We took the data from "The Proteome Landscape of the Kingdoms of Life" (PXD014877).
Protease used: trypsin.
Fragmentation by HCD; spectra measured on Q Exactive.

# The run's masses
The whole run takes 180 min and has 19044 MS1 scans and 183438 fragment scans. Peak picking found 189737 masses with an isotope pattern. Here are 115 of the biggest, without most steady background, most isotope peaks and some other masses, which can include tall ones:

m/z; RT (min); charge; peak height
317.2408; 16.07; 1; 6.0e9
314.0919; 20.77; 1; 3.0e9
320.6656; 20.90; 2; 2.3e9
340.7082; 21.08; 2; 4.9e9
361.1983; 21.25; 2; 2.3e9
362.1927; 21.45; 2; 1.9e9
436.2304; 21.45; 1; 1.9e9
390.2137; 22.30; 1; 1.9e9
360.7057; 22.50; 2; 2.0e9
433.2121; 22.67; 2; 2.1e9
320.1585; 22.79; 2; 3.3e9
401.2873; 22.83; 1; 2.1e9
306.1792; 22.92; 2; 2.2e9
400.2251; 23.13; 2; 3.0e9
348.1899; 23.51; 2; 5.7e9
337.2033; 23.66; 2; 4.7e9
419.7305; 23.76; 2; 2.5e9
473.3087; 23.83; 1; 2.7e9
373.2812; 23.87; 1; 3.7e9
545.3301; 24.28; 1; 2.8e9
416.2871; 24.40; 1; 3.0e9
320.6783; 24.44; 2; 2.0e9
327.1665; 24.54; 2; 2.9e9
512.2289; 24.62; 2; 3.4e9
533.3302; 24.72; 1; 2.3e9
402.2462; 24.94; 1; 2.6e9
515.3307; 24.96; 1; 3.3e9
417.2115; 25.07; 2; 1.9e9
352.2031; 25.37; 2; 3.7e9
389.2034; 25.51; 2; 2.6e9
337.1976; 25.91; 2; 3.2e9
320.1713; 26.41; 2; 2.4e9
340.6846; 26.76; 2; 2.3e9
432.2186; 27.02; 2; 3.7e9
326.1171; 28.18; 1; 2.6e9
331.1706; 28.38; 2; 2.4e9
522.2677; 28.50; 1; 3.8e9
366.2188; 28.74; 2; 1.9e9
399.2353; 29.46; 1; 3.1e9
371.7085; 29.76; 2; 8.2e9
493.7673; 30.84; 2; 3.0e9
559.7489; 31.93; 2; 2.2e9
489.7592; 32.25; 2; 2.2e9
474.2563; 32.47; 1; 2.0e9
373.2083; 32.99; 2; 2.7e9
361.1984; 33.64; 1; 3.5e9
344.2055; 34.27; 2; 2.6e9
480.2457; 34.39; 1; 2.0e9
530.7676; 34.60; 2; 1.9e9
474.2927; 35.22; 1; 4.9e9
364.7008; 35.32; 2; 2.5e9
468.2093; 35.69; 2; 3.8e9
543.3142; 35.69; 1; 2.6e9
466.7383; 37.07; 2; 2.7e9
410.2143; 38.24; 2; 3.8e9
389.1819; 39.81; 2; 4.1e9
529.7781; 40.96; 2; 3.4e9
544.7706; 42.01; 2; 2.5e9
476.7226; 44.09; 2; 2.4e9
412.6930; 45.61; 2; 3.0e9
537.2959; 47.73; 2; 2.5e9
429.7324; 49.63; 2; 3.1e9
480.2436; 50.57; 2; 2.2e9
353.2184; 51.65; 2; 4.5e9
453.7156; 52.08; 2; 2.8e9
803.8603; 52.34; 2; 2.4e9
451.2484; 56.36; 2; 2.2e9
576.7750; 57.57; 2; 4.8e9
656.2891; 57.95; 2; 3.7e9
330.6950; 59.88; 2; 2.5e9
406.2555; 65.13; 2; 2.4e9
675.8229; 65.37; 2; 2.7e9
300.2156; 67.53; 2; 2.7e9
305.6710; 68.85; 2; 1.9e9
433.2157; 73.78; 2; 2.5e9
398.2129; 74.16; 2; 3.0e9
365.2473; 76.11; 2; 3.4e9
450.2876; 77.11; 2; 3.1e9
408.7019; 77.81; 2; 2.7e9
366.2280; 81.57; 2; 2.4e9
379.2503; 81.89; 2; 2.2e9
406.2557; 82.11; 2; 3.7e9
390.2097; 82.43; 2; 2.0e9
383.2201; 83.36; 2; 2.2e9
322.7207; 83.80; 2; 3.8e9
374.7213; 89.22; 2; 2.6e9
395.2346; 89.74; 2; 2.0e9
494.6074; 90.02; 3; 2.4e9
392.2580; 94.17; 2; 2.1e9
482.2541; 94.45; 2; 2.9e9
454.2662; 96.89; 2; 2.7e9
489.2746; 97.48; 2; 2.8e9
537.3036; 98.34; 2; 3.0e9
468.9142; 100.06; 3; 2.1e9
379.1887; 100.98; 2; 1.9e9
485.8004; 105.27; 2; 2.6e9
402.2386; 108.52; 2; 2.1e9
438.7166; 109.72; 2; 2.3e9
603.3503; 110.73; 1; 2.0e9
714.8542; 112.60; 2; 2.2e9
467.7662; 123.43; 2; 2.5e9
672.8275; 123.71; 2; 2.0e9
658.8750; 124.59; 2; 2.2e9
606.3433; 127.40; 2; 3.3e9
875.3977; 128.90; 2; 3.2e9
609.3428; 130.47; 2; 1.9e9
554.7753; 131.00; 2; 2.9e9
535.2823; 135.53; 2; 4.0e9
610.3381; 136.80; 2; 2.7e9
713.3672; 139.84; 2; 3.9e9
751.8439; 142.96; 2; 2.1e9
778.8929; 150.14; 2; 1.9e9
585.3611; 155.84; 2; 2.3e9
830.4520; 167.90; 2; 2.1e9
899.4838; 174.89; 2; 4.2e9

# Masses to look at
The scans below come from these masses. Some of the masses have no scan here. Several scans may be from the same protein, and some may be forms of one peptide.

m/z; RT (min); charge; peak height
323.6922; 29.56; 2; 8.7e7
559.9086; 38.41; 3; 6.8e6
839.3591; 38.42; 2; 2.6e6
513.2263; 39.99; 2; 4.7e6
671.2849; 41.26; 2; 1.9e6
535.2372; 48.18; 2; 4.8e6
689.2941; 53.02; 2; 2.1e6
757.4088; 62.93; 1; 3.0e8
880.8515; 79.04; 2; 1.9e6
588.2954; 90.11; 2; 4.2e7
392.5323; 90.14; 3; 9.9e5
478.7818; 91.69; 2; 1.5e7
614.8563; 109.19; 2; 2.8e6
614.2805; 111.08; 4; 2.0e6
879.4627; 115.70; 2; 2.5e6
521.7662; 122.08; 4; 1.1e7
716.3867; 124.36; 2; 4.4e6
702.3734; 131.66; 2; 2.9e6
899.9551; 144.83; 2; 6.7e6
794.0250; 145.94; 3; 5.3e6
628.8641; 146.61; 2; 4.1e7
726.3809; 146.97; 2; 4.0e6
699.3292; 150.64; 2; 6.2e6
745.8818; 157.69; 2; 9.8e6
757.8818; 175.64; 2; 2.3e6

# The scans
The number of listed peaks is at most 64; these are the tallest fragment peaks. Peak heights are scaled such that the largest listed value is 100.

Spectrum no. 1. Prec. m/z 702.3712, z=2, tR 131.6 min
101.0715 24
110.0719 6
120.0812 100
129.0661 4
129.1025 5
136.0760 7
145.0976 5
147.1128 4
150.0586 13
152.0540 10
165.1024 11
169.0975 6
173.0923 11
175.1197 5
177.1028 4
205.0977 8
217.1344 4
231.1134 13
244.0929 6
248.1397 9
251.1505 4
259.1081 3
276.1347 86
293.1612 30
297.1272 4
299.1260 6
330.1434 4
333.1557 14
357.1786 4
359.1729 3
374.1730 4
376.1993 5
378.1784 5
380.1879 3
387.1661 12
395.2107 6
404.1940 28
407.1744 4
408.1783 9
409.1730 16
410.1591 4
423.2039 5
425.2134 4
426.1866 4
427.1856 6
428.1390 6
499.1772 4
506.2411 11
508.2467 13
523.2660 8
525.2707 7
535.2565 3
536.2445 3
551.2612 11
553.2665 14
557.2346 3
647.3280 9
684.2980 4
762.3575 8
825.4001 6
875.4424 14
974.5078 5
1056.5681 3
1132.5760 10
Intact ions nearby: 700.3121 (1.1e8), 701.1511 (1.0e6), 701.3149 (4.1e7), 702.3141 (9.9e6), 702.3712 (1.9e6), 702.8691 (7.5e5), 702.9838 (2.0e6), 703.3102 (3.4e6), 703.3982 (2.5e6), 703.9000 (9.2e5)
Candidate: TAVGTVLDGMNIGR
Assignment confidence: highly likely, 90%
Alternative assignments: none
Protein: Supervillin (SVIL, A0A8V0XIG3)
Peak annotations: y1 = 175.1197; y6 = 647.3280; y7 = 762.3575; y8 = 875.4424; y9 = 974.5078; y11 = 1132.5760; b2 = 173.0923; a2 = 145.0976

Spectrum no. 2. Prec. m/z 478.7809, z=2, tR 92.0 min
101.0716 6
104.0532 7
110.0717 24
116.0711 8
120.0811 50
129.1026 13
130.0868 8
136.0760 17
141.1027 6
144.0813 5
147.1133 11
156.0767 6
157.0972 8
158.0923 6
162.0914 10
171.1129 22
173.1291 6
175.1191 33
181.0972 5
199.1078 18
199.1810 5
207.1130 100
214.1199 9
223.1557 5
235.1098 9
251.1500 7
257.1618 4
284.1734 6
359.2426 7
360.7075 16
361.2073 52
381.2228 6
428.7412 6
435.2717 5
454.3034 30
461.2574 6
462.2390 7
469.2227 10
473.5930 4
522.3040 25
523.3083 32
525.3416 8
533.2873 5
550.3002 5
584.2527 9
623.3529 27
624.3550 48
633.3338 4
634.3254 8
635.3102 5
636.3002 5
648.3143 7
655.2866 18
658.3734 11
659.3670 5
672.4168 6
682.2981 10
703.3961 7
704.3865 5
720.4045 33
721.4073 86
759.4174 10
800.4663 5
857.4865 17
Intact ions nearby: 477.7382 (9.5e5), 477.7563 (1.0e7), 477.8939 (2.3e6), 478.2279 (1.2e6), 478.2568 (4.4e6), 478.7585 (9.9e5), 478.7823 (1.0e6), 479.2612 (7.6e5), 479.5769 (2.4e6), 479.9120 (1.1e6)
Candidate: VGGAFAPPLK
Assignment confidence: almost certain, 99%
Alternative assignments: none
Protein: Chromodomain helicase DNA binding protein 9 (CHD9, A0A8V0ZM70)
Peak annotations: y1 = 147.1133; y4 = 454.3034; y5 = 525.3416; y6 = 672.4168; y8 = 800.4663; y9 = 857.4865; b2 = 157.0972; b3 = 214.1199; y1-17 = 130.0868; a2 = 129.1026; imm. F = 120.0811

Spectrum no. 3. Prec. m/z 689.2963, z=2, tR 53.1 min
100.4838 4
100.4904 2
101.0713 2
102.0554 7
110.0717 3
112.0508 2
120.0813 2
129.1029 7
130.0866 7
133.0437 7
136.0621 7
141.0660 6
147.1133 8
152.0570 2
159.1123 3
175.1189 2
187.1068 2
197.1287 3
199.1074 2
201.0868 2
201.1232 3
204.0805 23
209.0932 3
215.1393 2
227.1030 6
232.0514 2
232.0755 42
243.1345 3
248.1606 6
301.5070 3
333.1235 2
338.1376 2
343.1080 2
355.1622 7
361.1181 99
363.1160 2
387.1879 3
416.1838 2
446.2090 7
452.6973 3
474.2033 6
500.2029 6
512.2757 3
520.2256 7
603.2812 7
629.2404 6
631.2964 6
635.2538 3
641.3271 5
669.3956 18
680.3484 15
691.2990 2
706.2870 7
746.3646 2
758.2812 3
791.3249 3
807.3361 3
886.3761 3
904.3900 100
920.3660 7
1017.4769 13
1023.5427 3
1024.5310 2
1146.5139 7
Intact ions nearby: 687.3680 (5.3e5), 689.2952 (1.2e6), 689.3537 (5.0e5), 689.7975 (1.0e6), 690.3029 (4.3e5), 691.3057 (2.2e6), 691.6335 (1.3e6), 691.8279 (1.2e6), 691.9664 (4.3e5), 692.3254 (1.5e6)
Candidate: C(+57.02)AEIPTADDEEK
Assignment confidence: almost certain, 99%
Alternative assignments: none
Protein: Supervillin (SVIL, A0A8V0XIG3)
Peak annotations: y1 = 147.1133; y4 = 520.2256; y5 = 635.2538; y6 = 706.2870; y7 = 807.3361; y8 = 904.3900; y8^2 = 452.6973; y9 = 1017.4769; y10 = 1146.5139; b2 = 232.0755; b3 = 361.1181; b4 = 474.2033; y1-18 = 129.1029; y1-17 = 130.0866; y3-18 = 387.1879; y8-18 = 886.3761; b3-18 = 343.1080; a1 = 133.0437; a2 = 204.0805; a3 = 333.1235; a4 = 446.2090; internal PT = 199.1074; internal AE = 201.0868; internal EI-28 = 215.1393; internal EI = 243.1345; internal PTADD = 500.2029; internal PTADDE = 629.2404; imm. E = 102.0554

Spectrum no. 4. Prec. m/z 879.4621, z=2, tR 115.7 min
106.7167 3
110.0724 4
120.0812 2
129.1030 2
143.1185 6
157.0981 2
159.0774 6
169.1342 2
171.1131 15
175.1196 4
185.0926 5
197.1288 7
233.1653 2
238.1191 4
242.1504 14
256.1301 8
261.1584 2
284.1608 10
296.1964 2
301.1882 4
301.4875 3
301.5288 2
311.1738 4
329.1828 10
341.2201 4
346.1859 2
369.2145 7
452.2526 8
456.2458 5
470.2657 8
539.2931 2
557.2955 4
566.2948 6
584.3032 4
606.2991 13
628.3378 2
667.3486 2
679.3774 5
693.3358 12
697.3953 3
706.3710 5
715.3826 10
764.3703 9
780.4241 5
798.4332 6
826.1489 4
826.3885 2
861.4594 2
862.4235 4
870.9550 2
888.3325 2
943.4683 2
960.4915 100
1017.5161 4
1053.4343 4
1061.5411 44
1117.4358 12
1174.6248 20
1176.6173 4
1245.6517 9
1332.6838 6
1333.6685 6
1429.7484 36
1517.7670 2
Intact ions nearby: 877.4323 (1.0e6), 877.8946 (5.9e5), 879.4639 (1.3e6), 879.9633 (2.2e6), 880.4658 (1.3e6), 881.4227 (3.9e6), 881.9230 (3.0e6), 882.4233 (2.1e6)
Candidate: GLASPSALTPVASPYGNR
Assignment confidence: almost certain, 99%
Alternative assignments: none
Protein: Supervillin (SVIL, A0A8V0XIG3)
Peak annotations: y1 = 175.1196; y3 = 346.1859; y5 = 606.2991; y6 = 693.3358; y7 = 764.3703; y9 = 960.4915; y10 = 1061.5411; y11 = 1174.6248; y12 = 1245.6517; y13 = 1332.6838; y14 = 1429.7484; y14^2 = 715.3826; b2 = 171.1131; b3 = 242.1504; b4 = 329.1828; b7 = 584.3032; b8 = 697.3953; b9 = 798.4332; y9-17 = 943.4683; y14-18^2 = 706.3710; b4-18 = 311.1738; b7-18 = 566.2948; b8-18 = 679.3774; b9-18 = 780.4241; a2 = 143.1185; a4 = 301.1882; prec-17^2 = 870.9550; internal SP-28 = 157.0981; internal AS = 159.0774; internal PV-28 = 169.1342; internal SP = 185.0926; internal PV = 197.1288; internal ASP-18 = 238.1191; internal ASP = 256.1301; internal LASP = 369.2145; internal PVASP = 452.2526; internal PSALT = 470.2657

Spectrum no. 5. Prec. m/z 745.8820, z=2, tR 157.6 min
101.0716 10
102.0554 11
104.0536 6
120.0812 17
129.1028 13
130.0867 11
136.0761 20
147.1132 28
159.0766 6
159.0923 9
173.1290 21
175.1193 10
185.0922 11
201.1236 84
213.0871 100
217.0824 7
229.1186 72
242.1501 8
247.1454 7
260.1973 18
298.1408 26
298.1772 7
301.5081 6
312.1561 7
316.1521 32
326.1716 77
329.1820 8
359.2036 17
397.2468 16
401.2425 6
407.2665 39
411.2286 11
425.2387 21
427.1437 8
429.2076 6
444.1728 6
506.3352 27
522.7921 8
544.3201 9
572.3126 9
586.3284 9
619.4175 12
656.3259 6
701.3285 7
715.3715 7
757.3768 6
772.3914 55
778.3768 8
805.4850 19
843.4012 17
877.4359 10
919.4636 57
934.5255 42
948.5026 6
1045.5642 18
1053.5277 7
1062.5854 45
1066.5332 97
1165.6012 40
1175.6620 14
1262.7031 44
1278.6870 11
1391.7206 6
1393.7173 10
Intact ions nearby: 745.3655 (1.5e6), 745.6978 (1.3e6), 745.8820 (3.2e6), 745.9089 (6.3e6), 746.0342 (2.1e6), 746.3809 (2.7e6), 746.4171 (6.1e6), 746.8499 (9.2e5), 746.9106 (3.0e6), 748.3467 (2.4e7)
Candidate: PDIVFFGENLPSR
Assignment confidence: almost certain, 99%
Alternative assignments: none
Protein: NAD-dependent protein deacetylase sirtuin-2 (SIRT2, A0A8V0Y0X1)
Peak annotations: y1 = 175.1193; y3 = 359.2036; y5 = 586.3284; y6 = 715.3715; y7 = 772.3914; y8 = 919.4636; y9 = 1066.5332; y10 = 1165.6012; y11 = 1278.6870; y12 = 1393.7173; b2 = 213.0871; b3 = 326.1716; b4 = 425.2387; b5 = 572.3126; a2 = 185.0922; a3 = 298.1772; a4 = 397.2468; internal DI-28 = 201.1236; internal DI = 229.1186; internal VF = 247.1454; imm. E = 102.0554; imm. F = 120.0812

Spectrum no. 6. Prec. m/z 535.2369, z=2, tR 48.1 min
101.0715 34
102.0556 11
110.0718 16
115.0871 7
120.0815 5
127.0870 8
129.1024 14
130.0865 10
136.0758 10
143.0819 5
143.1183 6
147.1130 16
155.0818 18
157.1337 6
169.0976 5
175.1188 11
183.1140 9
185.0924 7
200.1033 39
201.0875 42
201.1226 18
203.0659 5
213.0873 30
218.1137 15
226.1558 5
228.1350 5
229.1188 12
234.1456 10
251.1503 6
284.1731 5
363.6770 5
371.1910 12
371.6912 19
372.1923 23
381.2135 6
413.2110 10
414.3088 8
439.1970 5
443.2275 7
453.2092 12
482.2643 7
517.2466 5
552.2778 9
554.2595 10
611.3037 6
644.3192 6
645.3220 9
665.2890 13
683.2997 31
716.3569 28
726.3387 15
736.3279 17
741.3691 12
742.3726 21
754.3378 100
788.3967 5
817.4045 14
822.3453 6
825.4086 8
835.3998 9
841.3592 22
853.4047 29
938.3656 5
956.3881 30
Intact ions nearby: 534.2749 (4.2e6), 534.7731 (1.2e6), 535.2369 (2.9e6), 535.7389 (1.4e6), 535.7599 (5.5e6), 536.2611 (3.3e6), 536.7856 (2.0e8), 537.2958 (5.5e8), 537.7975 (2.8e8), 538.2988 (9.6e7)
Candidate: LDDDETFSK
Assignment confidence: almost certain, 99%
Alternative assignments: none
Protein: Supervillin (SVIL, A0A8V0XIG3)
Peak annotations: y1 = 147.1130; y2 = 234.1456; y3 = 381.2135; y4 = 482.2643; y5 = 611.3037; y6 = 726.3387; y7 = 841.3592; y8 = 956.3881; b2 = 229.1188; y1-18 = 129.1024; y1-17 = 130.0865; a2 = 201.1226; imm. E = 102.0556; imm. F = 120.0815

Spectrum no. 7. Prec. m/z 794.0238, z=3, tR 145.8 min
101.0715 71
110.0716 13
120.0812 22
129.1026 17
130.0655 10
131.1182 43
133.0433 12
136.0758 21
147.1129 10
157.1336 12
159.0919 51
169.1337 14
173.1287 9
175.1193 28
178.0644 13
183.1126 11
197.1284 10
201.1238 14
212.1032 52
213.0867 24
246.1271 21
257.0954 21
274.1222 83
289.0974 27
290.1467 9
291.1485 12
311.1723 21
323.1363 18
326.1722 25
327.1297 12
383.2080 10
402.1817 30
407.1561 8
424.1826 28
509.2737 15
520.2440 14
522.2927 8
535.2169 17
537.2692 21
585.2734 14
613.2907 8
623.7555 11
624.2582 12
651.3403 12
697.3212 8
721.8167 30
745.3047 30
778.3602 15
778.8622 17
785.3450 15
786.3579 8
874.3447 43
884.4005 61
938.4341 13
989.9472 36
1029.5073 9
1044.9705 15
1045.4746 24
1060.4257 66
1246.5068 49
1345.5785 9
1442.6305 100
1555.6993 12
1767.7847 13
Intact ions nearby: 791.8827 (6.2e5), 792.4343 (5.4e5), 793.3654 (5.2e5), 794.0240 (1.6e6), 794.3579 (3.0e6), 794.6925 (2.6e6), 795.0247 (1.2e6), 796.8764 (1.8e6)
Candidate: LC(+57.02)QPNPDLPVWWEC(+57.02)GTHDR
Assignment confidence: almost certain, 99%
Alternative assignments: none
Protein: Chromodomain helicase DNA binding protein 9 (CHD9, A0A8V0ZM70)
Peak annotations: y1 = 175.1193; y2 = 290.1467; y5 = 585.2734; y6 = 745.3047; y7 = 874.3447; y8 = 1060.4257; y9 = 1246.5068; y9^2 = 623.7555; y10 = 1345.5785; y11 = 1442.6305; y11^2 = 721.8167; y12 = 1555.6993; y12^2 = 778.3602; y14 = 1767.7847; y14^2 = 884.4005; y16^2 = 989.9472; b2 = 274.1222; b3 = 402.1817; b8 = 938.4341; y17-18^2 = 1044.9705; y17-17^2 = 1045.4746; a2 = 246.1271; internal PV-28 = 169.1337; internal PV = 197.1284; internal PN = 212.1032; internal PD = 213.0867; internal C(+57.02)Q = 289.0974; internal PDL = 326.1722; internal NPD = 327.1297; internal PVW = 383.2080; internal PNPD = 424.1826; internal PDLPV = 522.2927; internal PNPDL = 537.2692; imm. Q = 101.0715; imm. H = 110.0716; imm. C(cam) = 133.0433; imm. W = 159.0919; y9^2 iso1 = 624.2582; y12^2 iso1 = 778.8622

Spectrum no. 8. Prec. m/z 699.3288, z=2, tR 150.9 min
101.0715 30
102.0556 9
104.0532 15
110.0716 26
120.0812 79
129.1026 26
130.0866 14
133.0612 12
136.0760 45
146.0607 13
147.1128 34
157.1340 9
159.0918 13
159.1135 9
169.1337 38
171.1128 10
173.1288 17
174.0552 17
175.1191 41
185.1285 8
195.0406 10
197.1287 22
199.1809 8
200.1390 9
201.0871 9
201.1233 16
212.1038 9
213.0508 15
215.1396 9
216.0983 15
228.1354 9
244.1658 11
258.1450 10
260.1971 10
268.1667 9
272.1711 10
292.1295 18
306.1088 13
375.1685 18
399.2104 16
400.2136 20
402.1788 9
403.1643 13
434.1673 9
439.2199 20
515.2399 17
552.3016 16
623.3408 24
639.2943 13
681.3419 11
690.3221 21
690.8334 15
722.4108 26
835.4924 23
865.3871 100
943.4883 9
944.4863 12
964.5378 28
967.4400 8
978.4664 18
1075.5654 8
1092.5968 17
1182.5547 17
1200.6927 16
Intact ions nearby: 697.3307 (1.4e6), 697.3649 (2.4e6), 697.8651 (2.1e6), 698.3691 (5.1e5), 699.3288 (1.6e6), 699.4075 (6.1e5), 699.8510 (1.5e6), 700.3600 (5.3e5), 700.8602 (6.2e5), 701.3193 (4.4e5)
Candidate: QSGFLPEAMFDR
Assignment confidence: highly likely, 90%
Alternative assignments: none
Protein: Chromodomain helicase DNA binding protein 9 (CHD9, A0A8V0ZM70)
Peak annotations: y1 = 175.1191; y5 = 639.2943; y7 = 865.3871; y8 = 978.4664; y10 = 1182.5547; b2 = 216.0983; b4-18 = 402.1788; b4-17 = 403.1643; a1 = 101.0715; prec-18^2 = 690.3221; internal SGF = 292.1295; imm. E = 102.0556; imm. M = 104.0532; imm. F = 120.0812

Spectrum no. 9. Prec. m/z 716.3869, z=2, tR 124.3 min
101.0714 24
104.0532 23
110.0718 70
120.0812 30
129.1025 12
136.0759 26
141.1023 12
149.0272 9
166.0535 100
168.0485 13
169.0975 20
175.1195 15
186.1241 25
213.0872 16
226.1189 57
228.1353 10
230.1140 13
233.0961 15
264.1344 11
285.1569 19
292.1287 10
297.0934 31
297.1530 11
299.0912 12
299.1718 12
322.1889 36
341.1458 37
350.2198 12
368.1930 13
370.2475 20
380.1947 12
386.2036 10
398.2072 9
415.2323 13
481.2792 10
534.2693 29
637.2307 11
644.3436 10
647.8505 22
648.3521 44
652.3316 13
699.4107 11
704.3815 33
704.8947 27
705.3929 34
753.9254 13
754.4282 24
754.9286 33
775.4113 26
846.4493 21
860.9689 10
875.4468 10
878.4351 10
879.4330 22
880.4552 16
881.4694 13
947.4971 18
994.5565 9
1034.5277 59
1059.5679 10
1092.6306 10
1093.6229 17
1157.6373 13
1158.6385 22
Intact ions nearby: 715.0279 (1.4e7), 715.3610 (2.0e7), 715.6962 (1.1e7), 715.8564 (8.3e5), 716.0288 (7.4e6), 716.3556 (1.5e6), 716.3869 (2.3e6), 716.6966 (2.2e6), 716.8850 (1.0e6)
Candidate: VGAGISTAAGIPDFR
Assignment confidence: highly likely, 90%
Alternative assignments: none
Protein: NAD-dependent protein deacetylase sirtuin-2 (SIRT2, A0A8V0Y0X1)
Peak annotations: y1 = 175.1195; y2 = 322.1889; y4 = 534.2693; y6 = 704.3815; y7 = 775.4113; y8 = 846.4493; y9 = 947.4971; y10 = 1034.5277; b3 = 228.1353; b4 = 285.1569; a2 = 129.1025; internal GAGI = 299.1718; imm. F = 120.0812

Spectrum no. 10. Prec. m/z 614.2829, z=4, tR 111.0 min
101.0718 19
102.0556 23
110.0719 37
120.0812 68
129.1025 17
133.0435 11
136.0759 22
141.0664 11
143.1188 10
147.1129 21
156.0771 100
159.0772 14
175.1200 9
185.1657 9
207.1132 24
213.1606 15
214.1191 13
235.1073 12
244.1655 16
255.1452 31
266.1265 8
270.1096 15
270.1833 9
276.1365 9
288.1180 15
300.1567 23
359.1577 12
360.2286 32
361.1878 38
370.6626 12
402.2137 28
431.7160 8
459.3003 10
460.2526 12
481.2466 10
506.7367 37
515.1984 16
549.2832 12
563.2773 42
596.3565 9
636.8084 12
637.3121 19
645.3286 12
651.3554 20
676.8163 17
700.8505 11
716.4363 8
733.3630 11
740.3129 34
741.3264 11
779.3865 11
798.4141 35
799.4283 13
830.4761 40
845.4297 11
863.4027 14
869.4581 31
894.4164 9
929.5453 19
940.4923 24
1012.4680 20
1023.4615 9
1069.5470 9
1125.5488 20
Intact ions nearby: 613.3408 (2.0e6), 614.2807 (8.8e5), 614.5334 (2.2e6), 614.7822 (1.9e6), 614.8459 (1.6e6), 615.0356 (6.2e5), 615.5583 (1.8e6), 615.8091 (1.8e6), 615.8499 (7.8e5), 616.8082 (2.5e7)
Candidate: SFVAHHDFALFQANEPQHQC(+57.02)A
Assignment confidence: highly likely, 90%
Alternative assignments: none
Protein: Chromodomain helicase DNA binding protein 9 (CHD9, A0A8V0ZM70)
Peak annotations: y4 = 515.1984; y6 = 740.3129; y6^2 = 370.6626; b2 = 235.1073; b9 = 1012.4680; b9^2 = 506.7367; b10 = 1125.5488; b10^2 = 563.2773; b11^2 = 636.8084; b12^2 = 700.8505; a2 = 207.1132; internal ALFQ = 460.2526; imm. Q = 101.0718; imm. E = 102.0556; imm. H = 110.0719; imm. F = 120.0812; imm. C(cam) = 133.0435

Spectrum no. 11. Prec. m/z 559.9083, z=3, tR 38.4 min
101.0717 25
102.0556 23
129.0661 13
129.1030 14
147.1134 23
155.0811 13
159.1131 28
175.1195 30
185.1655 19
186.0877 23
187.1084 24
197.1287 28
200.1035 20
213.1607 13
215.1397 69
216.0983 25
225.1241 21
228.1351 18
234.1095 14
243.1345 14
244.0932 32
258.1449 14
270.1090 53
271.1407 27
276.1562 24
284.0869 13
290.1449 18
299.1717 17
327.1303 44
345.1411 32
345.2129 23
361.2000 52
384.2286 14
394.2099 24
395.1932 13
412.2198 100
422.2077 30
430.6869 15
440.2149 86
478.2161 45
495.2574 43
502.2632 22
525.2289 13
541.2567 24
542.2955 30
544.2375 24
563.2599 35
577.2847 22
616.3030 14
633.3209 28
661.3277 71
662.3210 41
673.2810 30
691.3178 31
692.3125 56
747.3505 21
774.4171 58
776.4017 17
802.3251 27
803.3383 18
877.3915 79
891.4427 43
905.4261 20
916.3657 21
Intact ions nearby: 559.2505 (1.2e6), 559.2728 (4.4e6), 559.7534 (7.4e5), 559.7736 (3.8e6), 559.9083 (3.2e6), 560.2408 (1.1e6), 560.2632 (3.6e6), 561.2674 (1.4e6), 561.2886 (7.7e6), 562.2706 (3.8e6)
Candidate: REEEEENAQSDWR
Assignment confidence: highly likely, 90%
Alternative assignments: none
Protein: Supervillin (SVIL, A0A8V0XIG3)
Peak annotations: y1 = 175.1195; y2 = 361.2000; y4 = 563.2599; y5 = 691.3178; b4 = 544.2375; b5 = 673.2810; b6 = 802.3251; b7 = 916.3657; imm. Q = 101.0717; imm. E = 102.0556
Likely also present: ELGQDVSDEK (2+, m/z 560.26): y1 = 147.1134; b2 = 243.1345; y2 = 276.1562; y4 = 478.2161; y5 = 577.2847; y6 = 692.3125; y8 = 877.3915

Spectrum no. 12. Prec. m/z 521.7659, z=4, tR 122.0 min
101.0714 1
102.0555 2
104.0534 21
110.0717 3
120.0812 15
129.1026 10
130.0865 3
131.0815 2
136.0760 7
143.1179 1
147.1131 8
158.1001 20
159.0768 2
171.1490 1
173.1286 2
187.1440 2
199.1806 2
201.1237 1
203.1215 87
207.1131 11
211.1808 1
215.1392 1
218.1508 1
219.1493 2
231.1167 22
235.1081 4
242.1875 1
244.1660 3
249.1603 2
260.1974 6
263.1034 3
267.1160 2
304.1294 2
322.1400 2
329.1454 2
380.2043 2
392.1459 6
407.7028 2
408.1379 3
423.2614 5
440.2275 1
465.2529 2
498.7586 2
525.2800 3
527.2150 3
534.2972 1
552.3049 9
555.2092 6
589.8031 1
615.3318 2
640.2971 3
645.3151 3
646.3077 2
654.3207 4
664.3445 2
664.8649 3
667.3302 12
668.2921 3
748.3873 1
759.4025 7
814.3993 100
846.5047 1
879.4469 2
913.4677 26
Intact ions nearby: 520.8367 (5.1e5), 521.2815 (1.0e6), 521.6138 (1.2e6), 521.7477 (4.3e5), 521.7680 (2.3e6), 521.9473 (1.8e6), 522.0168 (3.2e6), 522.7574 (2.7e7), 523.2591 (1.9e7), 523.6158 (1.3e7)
Candidate: ASYIQTIEEGINTHTHAAK
Assignment confidence: highly likely, 90%
Alternative assignments: none
Protein: Supervillin (SVIL, A0A8V0XIG3)
Peak annotations: y1 = 147.1131; y2 = 218.1508; y8 = 879.4469; y8^2 = 440.2275; y10^2 = 525.2800; y11^2 = 589.8031; y12^2 = 654.3207; b2 = 159.0768; b3 = 322.1400; y1-18 = 129.1026; y1-17 = 130.0865; y2-17 = 201.1237; y12-18^2 = 645.3151; b3-18 = 304.1294; b7-18 = 759.4025; a2 = 131.0815; imm. Q = 101.0714; imm. E = 102.0555; imm. H = 110.0717; imm. Y = 136.0760

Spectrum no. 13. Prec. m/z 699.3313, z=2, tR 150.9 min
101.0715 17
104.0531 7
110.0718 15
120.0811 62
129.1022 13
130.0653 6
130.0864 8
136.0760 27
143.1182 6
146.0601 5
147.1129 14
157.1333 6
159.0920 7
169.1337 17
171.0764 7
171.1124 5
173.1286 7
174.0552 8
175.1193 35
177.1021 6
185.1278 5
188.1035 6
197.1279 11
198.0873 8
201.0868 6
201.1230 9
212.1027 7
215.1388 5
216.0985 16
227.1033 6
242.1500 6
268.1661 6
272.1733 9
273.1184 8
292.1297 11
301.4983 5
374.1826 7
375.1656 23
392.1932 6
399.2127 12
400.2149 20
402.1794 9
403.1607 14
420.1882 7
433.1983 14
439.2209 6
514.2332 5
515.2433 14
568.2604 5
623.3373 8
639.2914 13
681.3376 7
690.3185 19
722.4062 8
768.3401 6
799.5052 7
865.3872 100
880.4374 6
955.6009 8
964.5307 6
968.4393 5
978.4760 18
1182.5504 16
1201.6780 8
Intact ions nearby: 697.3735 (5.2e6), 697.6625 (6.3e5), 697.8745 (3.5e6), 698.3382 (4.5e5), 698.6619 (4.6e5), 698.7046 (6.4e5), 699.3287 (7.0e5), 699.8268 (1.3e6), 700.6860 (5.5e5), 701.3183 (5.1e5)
The same precursor as scan 8 and at about the same time. The peaks in common include that scan's b2, y1, y5, y7, y8 and y10.
Candidate: QSGFLPEAMFDR
Assignment confidence: almost certain, 99%
Alternative assignments: none
Protein: Chromodomain helicase DNA binding protein 9 (CHD9, A0A8V0ZM70)
Peak annotations: y1 = 175.1193; y4 = 568.2604; y5 = 639.2914; y6 = 768.3401; y7 = 865.3872; y7^2 = 433.1983; y8 = 978.4760; y10 = 1182.5504; b2 = 216.0985; b3 = 273.1184; b4 = 420.1882; b2-18 = 198.0873; b4-18 = 402.1794; b4-17 = 403.1607; a1 = 101.0715; a2 = 188.1035; a4 = 392.1932; prec-18^2 = 690.3185; internal EA = 201.0868; internal PE = 227.1033; internal SGF = 292.1297; imm. M = 104.0531; imm. F = 120.0811

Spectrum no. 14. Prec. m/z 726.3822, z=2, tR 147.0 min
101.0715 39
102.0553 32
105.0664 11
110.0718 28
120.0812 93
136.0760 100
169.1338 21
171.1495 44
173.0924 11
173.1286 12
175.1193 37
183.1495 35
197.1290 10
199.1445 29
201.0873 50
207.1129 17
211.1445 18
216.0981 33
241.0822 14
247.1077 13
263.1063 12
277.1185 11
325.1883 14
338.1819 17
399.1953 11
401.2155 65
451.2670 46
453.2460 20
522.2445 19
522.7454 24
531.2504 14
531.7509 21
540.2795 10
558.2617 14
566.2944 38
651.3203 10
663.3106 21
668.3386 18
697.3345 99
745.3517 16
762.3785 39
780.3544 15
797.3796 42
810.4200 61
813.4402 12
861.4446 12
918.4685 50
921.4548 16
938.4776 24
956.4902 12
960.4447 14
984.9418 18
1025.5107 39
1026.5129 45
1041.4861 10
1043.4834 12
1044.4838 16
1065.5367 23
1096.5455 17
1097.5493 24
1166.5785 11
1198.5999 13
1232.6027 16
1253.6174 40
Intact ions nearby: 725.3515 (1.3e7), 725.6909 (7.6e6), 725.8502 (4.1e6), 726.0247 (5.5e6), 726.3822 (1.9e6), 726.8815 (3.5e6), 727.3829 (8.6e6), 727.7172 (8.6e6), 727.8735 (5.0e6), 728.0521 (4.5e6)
Candidate: VVSTFGVVFDPER
Assignment confidence: almost certain, 99%
Alternative assignments: none
Protein: Chromodomain helicase DNA binding protein 9 (CHD9, A0A8V0ZM70)
Peak annotations: y1 = 175.1193; y3 = 401.2155; y5 = 663.3106; y6 = 762.3785; y7 = 861.4446; y8 = 918.4685; y9 = 1065.5367; y10 = 1166.5785; y11 = 1253.6174; b2 = 199.1445; y6-17 = 745.3517; y12-17^2 = 668.3386; a2 = 171.1495; imm. E = 102.0553; imm. F = 120.0812

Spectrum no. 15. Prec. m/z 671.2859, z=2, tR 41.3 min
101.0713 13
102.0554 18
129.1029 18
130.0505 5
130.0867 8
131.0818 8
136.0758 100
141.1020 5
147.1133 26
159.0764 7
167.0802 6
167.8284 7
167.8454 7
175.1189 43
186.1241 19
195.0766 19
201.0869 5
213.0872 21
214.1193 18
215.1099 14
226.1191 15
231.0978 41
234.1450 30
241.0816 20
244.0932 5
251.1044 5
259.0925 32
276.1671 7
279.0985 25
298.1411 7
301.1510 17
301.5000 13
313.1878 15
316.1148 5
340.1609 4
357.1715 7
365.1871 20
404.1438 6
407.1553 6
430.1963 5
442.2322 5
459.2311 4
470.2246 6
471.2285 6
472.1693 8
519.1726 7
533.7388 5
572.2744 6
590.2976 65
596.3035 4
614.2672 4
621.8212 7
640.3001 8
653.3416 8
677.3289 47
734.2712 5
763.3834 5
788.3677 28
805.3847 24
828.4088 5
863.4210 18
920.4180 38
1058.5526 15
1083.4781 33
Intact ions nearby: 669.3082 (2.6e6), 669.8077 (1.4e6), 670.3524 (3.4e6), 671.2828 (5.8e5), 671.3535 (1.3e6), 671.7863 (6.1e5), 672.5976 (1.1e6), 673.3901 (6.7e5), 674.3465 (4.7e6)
Candidate: EEYDQSPQMSK
Assignment confidence: almost certain, 99%
Alternative assignments: none
Protein: Chromodomain helicase DNA binding protein 9 (CHD9, A0A8V0ZM70)
Peak annotations: y1 = 147.1133; y2 = 234.1450; y3 = 365.1871; y5 = 590.2976; y6 = 677.3289; y7 = 805.3847; y8 = 920.4180; y9 = 1083.4781; b2 = 259.0925; y1-18 = 129.1029; y1-17 = 130.0867; y7-17 = 788.3677; b2-18 = 241.0816; b3-18 = 404.1438; b4-18 = 519.1726; a1 = 102.0554; a2 = 231.0978; internal PQ = 226.1191; internal DQ = 244.0932; internal YD-28 = 251.1044; internal YD = 279.0985; internal YDQ = 407.1553; imm. Q = 101.0713; imm. Y = 136.0758

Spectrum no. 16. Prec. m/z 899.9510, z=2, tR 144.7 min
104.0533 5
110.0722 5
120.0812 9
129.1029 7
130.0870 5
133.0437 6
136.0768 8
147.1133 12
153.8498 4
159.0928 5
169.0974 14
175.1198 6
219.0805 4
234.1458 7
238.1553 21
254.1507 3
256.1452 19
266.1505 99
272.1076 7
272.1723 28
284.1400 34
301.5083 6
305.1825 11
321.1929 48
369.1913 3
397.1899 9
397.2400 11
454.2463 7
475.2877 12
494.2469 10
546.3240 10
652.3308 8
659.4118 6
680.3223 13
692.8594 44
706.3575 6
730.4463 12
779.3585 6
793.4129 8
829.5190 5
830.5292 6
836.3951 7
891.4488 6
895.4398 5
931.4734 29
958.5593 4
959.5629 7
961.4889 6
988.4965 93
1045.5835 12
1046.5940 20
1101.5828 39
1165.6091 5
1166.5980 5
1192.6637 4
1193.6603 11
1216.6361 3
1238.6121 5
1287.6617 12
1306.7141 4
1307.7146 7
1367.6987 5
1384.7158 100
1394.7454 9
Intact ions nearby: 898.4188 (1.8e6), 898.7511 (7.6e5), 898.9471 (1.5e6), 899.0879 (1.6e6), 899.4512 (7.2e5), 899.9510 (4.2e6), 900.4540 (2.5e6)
Candidate: MSANSNFSEVALAGLASK picked at isotope +2
Assignment confidence: highly likely, 90%
Alternative assignments: none
Protein: Supervillin (SVIL, A0A8V0XIG3)
Peak annotations: y1 = 147.1133; y2 = 234.1458; y3 = 305.1825; y5 = 475.2877; y6 = 546.3240; y7 = 659.4118; y8 = 730.4463; y9 = 829.5190; y10 = 958.5593; y11 = 1045.5835; y12 = 1192.6637; y13 = 1306.7141; b2 = 219.0805; y1-18 = 129.1029; y1-17 = 130.0870; b3-18 = 272.1076; imm. M = 104.0533; imm. F = 120.0812; y9 iso1 = 830.5292; y10 iso1 = 959.5629; y11 iso1 = 1046.5940; y12 iso1 = 1193.6603; y13 iso1 = 1307.7146

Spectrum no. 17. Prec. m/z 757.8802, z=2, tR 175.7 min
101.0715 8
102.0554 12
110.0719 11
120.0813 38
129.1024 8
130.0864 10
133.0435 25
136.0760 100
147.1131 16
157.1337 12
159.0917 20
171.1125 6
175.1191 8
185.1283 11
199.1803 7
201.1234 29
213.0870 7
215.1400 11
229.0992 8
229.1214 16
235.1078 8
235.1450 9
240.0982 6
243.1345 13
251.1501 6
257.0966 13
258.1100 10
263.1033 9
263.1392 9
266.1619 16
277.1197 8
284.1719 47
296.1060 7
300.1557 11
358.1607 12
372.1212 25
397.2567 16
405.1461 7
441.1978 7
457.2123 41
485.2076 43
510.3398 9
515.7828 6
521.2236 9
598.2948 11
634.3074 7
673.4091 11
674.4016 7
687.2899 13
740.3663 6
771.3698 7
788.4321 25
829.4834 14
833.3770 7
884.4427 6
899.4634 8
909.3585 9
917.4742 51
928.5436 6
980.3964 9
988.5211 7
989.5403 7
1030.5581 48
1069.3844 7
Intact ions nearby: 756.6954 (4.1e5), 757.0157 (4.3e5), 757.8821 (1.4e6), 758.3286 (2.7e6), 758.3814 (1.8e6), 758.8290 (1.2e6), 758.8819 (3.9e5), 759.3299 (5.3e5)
Candidate: C(+39.99)LDILEDYLIHK
Assignment confidence: more likely than not, 75%
Alternative assignments: something unlisted, less likely, 25%
Protein: Chromodomain helicase DNA binding protein 9 (CHD9, A0A8V0ZM70) (or a close relative), if the peptide is right
Peak annotations: y1 = 147.1131; y2 = 284.1719; y3 = 397.2567; y4 = 510.3398; y5 = 673.4091; y6 = 788.4321; y7 = 917.4742; y8 = 1030.5581; y8^2 = 515.7828; b2 = 257.0966; b3 = 372.1212; b4 = 485.2076; b5 = 598.2948; y1-18 = 129.1024; y1-17 = 130.0864; y2-18 = 266.1619; y7-18 = 899.4634; a2 = 229.0992; a4 = 457.2123; internal LE-28 = 215.1400; internal LE = 243.1345; internal IH = 251.1501; internal LED = 358.1607; internal LEDY = 521.2236; imm. E = 102.0554; imm. H = 110.0719; imm. Y = 136.0760

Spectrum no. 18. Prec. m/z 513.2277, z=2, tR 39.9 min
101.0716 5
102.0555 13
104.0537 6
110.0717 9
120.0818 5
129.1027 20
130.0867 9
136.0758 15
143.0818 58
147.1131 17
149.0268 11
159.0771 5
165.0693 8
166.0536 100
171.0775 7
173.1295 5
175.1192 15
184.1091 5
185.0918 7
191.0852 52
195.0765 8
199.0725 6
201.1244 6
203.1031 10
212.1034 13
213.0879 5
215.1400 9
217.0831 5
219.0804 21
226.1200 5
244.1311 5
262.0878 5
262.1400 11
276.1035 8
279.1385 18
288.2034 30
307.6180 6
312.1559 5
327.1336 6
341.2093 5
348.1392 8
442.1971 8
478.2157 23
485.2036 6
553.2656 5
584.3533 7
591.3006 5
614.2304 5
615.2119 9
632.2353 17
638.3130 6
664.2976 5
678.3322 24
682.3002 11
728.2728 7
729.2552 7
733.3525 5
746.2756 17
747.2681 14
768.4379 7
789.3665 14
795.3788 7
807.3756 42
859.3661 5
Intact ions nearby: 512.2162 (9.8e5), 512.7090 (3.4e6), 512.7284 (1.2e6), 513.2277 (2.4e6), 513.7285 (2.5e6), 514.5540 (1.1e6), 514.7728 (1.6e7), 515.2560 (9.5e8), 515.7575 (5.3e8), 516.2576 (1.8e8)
Candidate: SMESISEDK
Assignment confidence: almost certain, 99%
Alternative assignments: none
Protein: Chromodomain helicase DNA binding protein 9 (CHD9, A0A8V0ZM70)
Peak annotations: y1 = 147.1131; y2 = 262.1400; y4 = 478.2157; y5 = 591.3006; y6 = 678.3322; y7 = 807.3756; b2 = 219.0804; y1-18 = 129.1027; y1-17 = 130.0867; y2-18 = 244.1311; y7-18 = 789.3665; a2 = 191.0852; imm. E = 102.0555; imm. M = 104.0537

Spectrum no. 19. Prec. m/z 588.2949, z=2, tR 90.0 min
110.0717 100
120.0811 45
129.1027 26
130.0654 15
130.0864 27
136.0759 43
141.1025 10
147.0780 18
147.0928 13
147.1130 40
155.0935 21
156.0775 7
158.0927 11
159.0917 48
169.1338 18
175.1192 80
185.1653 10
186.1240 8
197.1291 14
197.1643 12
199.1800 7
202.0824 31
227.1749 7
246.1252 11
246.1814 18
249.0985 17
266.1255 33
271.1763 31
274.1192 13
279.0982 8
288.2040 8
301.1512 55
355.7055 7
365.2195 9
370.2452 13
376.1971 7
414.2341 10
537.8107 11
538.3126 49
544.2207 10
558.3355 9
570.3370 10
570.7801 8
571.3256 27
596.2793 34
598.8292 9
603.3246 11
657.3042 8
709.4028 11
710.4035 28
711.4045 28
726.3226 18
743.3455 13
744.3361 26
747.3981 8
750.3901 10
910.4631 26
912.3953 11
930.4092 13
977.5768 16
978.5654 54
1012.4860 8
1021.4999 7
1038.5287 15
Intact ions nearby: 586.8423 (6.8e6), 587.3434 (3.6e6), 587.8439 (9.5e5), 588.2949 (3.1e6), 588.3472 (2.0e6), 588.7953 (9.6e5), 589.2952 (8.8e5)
Candidate: HQYDLSWVK
Assignment confidence: almost certain, 99%
Alternative assignments: none
Protein: NAD-dependent protein deacetylase sirtuin-2 (SIRT2, A0A8V0Y0X1)
Peak annotations: y1 = 147.1130; y2 = 246.1814; y6 = 747.3981; y7 = 910.4631; y8 = 1038.5287; b2 = 266.1255; b4 = 544.2207; b5 = 657.3042; b6 = 744.3361; b7 = 930.4092; y1-18 = 129.1027; y1-17 = 130.0864; y8-17 = 1021.4999; b2-17 = 249.0985; b6-18 = 726.3226; b7-18 = 912.3953; imm. H = 110.0717; imm. Y = 136.0759; imm. W = 159.0917

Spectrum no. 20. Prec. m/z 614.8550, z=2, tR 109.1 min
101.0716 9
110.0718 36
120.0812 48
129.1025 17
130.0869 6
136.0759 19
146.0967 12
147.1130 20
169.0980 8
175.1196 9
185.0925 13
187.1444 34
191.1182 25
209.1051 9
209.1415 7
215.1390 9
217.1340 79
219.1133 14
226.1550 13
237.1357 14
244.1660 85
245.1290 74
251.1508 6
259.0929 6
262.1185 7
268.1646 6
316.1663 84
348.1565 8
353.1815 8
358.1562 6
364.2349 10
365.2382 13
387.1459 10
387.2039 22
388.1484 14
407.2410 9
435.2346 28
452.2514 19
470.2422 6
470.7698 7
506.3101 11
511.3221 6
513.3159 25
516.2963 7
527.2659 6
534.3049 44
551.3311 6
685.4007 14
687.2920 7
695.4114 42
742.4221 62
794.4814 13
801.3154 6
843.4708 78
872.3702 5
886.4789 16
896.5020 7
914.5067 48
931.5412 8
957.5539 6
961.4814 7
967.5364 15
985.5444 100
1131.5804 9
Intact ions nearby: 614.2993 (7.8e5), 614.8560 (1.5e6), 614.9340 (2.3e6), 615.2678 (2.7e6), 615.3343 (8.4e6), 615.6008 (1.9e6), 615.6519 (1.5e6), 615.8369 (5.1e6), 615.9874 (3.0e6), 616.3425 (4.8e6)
Candidate: PSIHVPSPAVPK
Assignment confidence: almost certain, 99%
Alternative assignments: none
Protein: DISP complex protein LRCH3 (LRCH3, Q96II8, Homo sapiens)
Peak annotations: y1 = 147.1130; y2 = 244.1660; y5 = 511.3221; y7 = 695.4114; y8 = 794.4814; y9 = 931.5412; b2 = 185.0925; b4 = 435.2346; b5 = 534.3049; b9 = 886.4789; b10 = 985.5444; y1-18 = 129.1025; y1-17 = 130.0869; y2-18 = 226.1550; y9-17 = 914.5067; b5-18 = 516.2963; b10-18 = 967.5364; a4 = 407.2410; a5 = 506.3101; a10 = 957.5539; internal PAV = 268.1646; internal PSPA = 353.1815; internal PSPAV = 452.2514; imm. H = 110.0718

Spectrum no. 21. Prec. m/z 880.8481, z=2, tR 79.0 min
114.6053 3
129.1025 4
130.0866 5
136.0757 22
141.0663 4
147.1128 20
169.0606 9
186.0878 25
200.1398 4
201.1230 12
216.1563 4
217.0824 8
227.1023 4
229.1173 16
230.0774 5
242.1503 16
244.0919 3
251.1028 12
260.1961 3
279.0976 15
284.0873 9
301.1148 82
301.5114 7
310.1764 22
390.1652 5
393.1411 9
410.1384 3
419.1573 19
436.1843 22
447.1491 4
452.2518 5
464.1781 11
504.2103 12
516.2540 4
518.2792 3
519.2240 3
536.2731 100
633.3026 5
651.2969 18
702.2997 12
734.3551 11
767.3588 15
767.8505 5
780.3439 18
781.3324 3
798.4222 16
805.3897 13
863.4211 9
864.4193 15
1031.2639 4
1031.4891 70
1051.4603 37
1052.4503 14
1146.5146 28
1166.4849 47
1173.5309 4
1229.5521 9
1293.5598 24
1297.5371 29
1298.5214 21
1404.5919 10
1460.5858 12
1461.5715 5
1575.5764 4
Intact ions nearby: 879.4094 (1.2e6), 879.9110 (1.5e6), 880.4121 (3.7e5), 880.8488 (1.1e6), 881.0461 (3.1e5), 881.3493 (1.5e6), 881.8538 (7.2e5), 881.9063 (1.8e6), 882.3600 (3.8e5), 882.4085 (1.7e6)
Candidate: ANDYMDGDVEDPEYK
Assignment confidence: almost certain, 99%
Alternative assignments: none
Protein: Chromodomain helicase DNA binding protein 9 (CHD9, A0A8V0ZM70)
Peak annotations: y1 = 147.1128; y2 = 310.1764; y4 = 536.2731; y5 = 651.2969; y6 = 780.3439; y9 = 1051.4603; y10 = 1166.4849; y11 = 1297.5371; y12 = 1460.5858; b2 = 186.0878; b3 = 301.1148; b4 = 464.1781; y1-18 = 129.1025; y1-17 = 130.0866; b2-17 = 169.0606; b3-17 = 284.0873; b4-17 = 447.1491; a4 = 436.1843; internal VE-28 = 201.1230; internal PE = 227.1023; internal VE = 229.1173; internal ND = 230.0774; internal DY-28 = 251.1028; internal DY = 279.0976; internal PEY = 390.1652; internal NDY = 393.1411; internal DYM = 410.1384; imm. Y = 136.0757

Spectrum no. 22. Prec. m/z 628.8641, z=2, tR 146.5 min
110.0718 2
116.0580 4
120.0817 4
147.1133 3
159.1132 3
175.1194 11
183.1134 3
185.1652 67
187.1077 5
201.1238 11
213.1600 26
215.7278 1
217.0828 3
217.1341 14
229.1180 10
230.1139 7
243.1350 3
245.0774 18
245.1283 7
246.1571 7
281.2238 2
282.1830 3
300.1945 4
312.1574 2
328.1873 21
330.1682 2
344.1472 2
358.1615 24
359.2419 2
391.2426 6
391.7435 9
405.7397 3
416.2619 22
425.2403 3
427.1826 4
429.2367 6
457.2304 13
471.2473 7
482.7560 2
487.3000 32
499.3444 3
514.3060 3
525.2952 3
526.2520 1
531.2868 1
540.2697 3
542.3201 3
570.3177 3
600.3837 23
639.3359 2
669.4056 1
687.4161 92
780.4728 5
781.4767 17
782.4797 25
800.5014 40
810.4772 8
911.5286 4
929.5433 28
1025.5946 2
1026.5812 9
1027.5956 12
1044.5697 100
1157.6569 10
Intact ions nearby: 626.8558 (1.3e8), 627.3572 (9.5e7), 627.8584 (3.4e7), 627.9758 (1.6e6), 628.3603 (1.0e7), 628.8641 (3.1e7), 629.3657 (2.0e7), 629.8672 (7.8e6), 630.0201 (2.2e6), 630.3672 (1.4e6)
Candidate: VLDELSLAGIAR
Assignment confidence: almost certain, 99%
Alternative assignments: none
Protein: NAD-dependent protein deacetylase sirtuin-2 (SIRT2, A0A8V0Y0X1)
Peak annotations: y1 = 175.1194; y2 = 246.1571; y3 = 359.2419; y4 = 416.2619; y5 = 487.3000; y6 = 600.3837; y7 = 687.4161; y8 = 800.5014; y9 = 929.5433; y10 = 1044.5697; y11 = 1157.6569; b2 = 213.1600; b3 = 328.1873; b4 = 457.2304; b5 = 570.3177; y7-18 = 669.4056; y9-18 = 911.5286; b6-18 = 639.3359; a2 = 185.1652; a3 = 300.1945; a4 = 429.2367; a5 = 542.3201; internal LS-18 = 183.1134; internal LS = 201.1238; internal DE-28 = 217.0828; internal LD = 229.1180; internal EL = 243.1350; internal DE = 245.0774; internal ELS-18 = 312.1574; internal ELS = 330.1682; internal LDE = 358.1615; internal LDEL = 471.2473

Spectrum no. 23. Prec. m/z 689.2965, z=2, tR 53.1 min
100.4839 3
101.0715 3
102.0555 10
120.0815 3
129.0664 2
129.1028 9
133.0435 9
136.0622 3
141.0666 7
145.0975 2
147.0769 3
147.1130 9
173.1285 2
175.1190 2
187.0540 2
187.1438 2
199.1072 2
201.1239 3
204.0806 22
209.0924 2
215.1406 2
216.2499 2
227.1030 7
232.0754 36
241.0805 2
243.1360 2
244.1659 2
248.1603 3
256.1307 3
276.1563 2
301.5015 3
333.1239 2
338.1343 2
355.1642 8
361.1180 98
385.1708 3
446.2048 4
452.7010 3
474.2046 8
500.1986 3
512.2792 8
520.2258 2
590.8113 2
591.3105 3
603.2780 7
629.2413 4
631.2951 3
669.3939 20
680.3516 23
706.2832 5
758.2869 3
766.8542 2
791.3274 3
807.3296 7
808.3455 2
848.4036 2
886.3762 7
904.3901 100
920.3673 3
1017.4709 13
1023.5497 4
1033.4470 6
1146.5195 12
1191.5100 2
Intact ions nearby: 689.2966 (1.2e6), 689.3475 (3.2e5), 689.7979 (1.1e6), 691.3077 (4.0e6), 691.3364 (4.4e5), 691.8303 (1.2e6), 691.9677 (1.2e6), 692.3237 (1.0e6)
The same precursor as scan 3 and at about the same time. The peaks in common include that scan's y1, y4, y6, y7, y8, y8^2, y9 and y10.
Candidate: C(+57.02)AEIPTADDEEK
Assignment confidence: almost certain, 99%
Alternative assignments: none
Protein: Supervillin (SVIL, A0A8V0XIG3)
Peak annotations: y1 = 147.1130; y2 = 276.1563; y4 = 520.2258; y6 = 706.2832; y7 = 807.3296; y8 = 904.3901; y8^2 = 452.7010; y9 = 1017.4709; y10 = 1146.5195; b2 = 232.0754; b3 = 361.1180; b4 = 474.2046; y1-18 = 129.1028; y8-18 = 886.3762; a1 = 133.0435; a2 = 204.0806; a3 = 333.1239; a4 = 446.2048; internal PT = 199.1072; internal EI-28 = 215.1406; internal EI = 243.1360; internal PTAD = 385.1708; internal PTADD = 500.1986; internal PTADDE = 629.2413; imm. E = 102.0555

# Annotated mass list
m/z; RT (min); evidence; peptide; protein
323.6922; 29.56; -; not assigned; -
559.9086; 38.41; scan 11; REEEEENAQSDWR; SVIL
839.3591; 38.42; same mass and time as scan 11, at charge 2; REEEEENAQSDWR; SVIL
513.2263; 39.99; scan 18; SMESISEDK; CHD9
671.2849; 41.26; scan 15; EEYDQSPQMSK; CHD9
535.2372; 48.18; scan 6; LDDDETFSK; SVIL
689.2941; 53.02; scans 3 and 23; C(+57.02)AEIPTADDEEK; SVIL
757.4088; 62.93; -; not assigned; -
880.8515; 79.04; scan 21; ANDYMDGDVEDPEYK; CHD9
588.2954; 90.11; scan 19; HQYDLSWVK; SIRT2
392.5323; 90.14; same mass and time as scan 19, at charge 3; HQYDLSWVK; SIRT2
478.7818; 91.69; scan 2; VGGAFAPPLK; CHD9
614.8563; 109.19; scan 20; PSIHVPSPAVPK; LRCH3
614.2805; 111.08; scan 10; SFVAHHDFALFQANEPQHQC(+57.02)A; CHD9
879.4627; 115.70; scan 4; GLASPSALTPVASPYGNR; SVIL
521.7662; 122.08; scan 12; ASYIQTIEEGINTHTHAAK; SVIL
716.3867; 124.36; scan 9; VGAGISTAAGIPDFR; SIRT2
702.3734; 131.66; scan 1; TAVGTVLDGMNIGR; SVIL
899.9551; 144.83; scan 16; MSANSNFSEVALAGLASK picked at isotope +2; SVIL
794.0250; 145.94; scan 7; LC(+57.02)QPNPDLPVWWEC(+57.02)GTHDR; CHD9
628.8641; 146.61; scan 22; VLDELSLAGIAR; SIRT2
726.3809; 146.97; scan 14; VVSTFGVVFDPER; CHD9
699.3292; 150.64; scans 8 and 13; QSGFLPEAMFDR; CHD9
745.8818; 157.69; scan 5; PDIVFFGENLPSR; SIRT2
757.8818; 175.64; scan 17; C(+39.99)LDILEDYLIHK (uncertain); CHD9 (or a close relative), if the peptide is right

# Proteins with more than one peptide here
- Scans 1, 3, 4, 6, 11, 12, 16 and 23: 7 peptides of Supervillin (SVIL, A0A8V0XIG3). These scans cover residues 758-769, 1312-1329, 1392-1400, 1488-1505, 1603-1621, 1811-1824 and 1960-1972 of its 2303 residues.
- Scans 2, 7, 8, 10, 13, 14, 15, 18 and 21: 8 peptides of Chromodomain helicase DNA binding protein 9 (CHD9, A0A8V0ZM70). These scans cover residues 154-174, 1721-1735, 1846-1858, 1947-1965, 2324-2334, 2571-2580, 2604-2615 and 2733-2741 of its 2892 residues. Scan 17 may belong here too.
- Scans 5, 9, 19 and 22: 4 peptides of NAD-dependent protein deacetylase sirtuin-2 (SIRT2, A0A8V0Y0X1). These scans cover residues 175-186, 200-214, 319-327 and 347-359 of its 515 residues.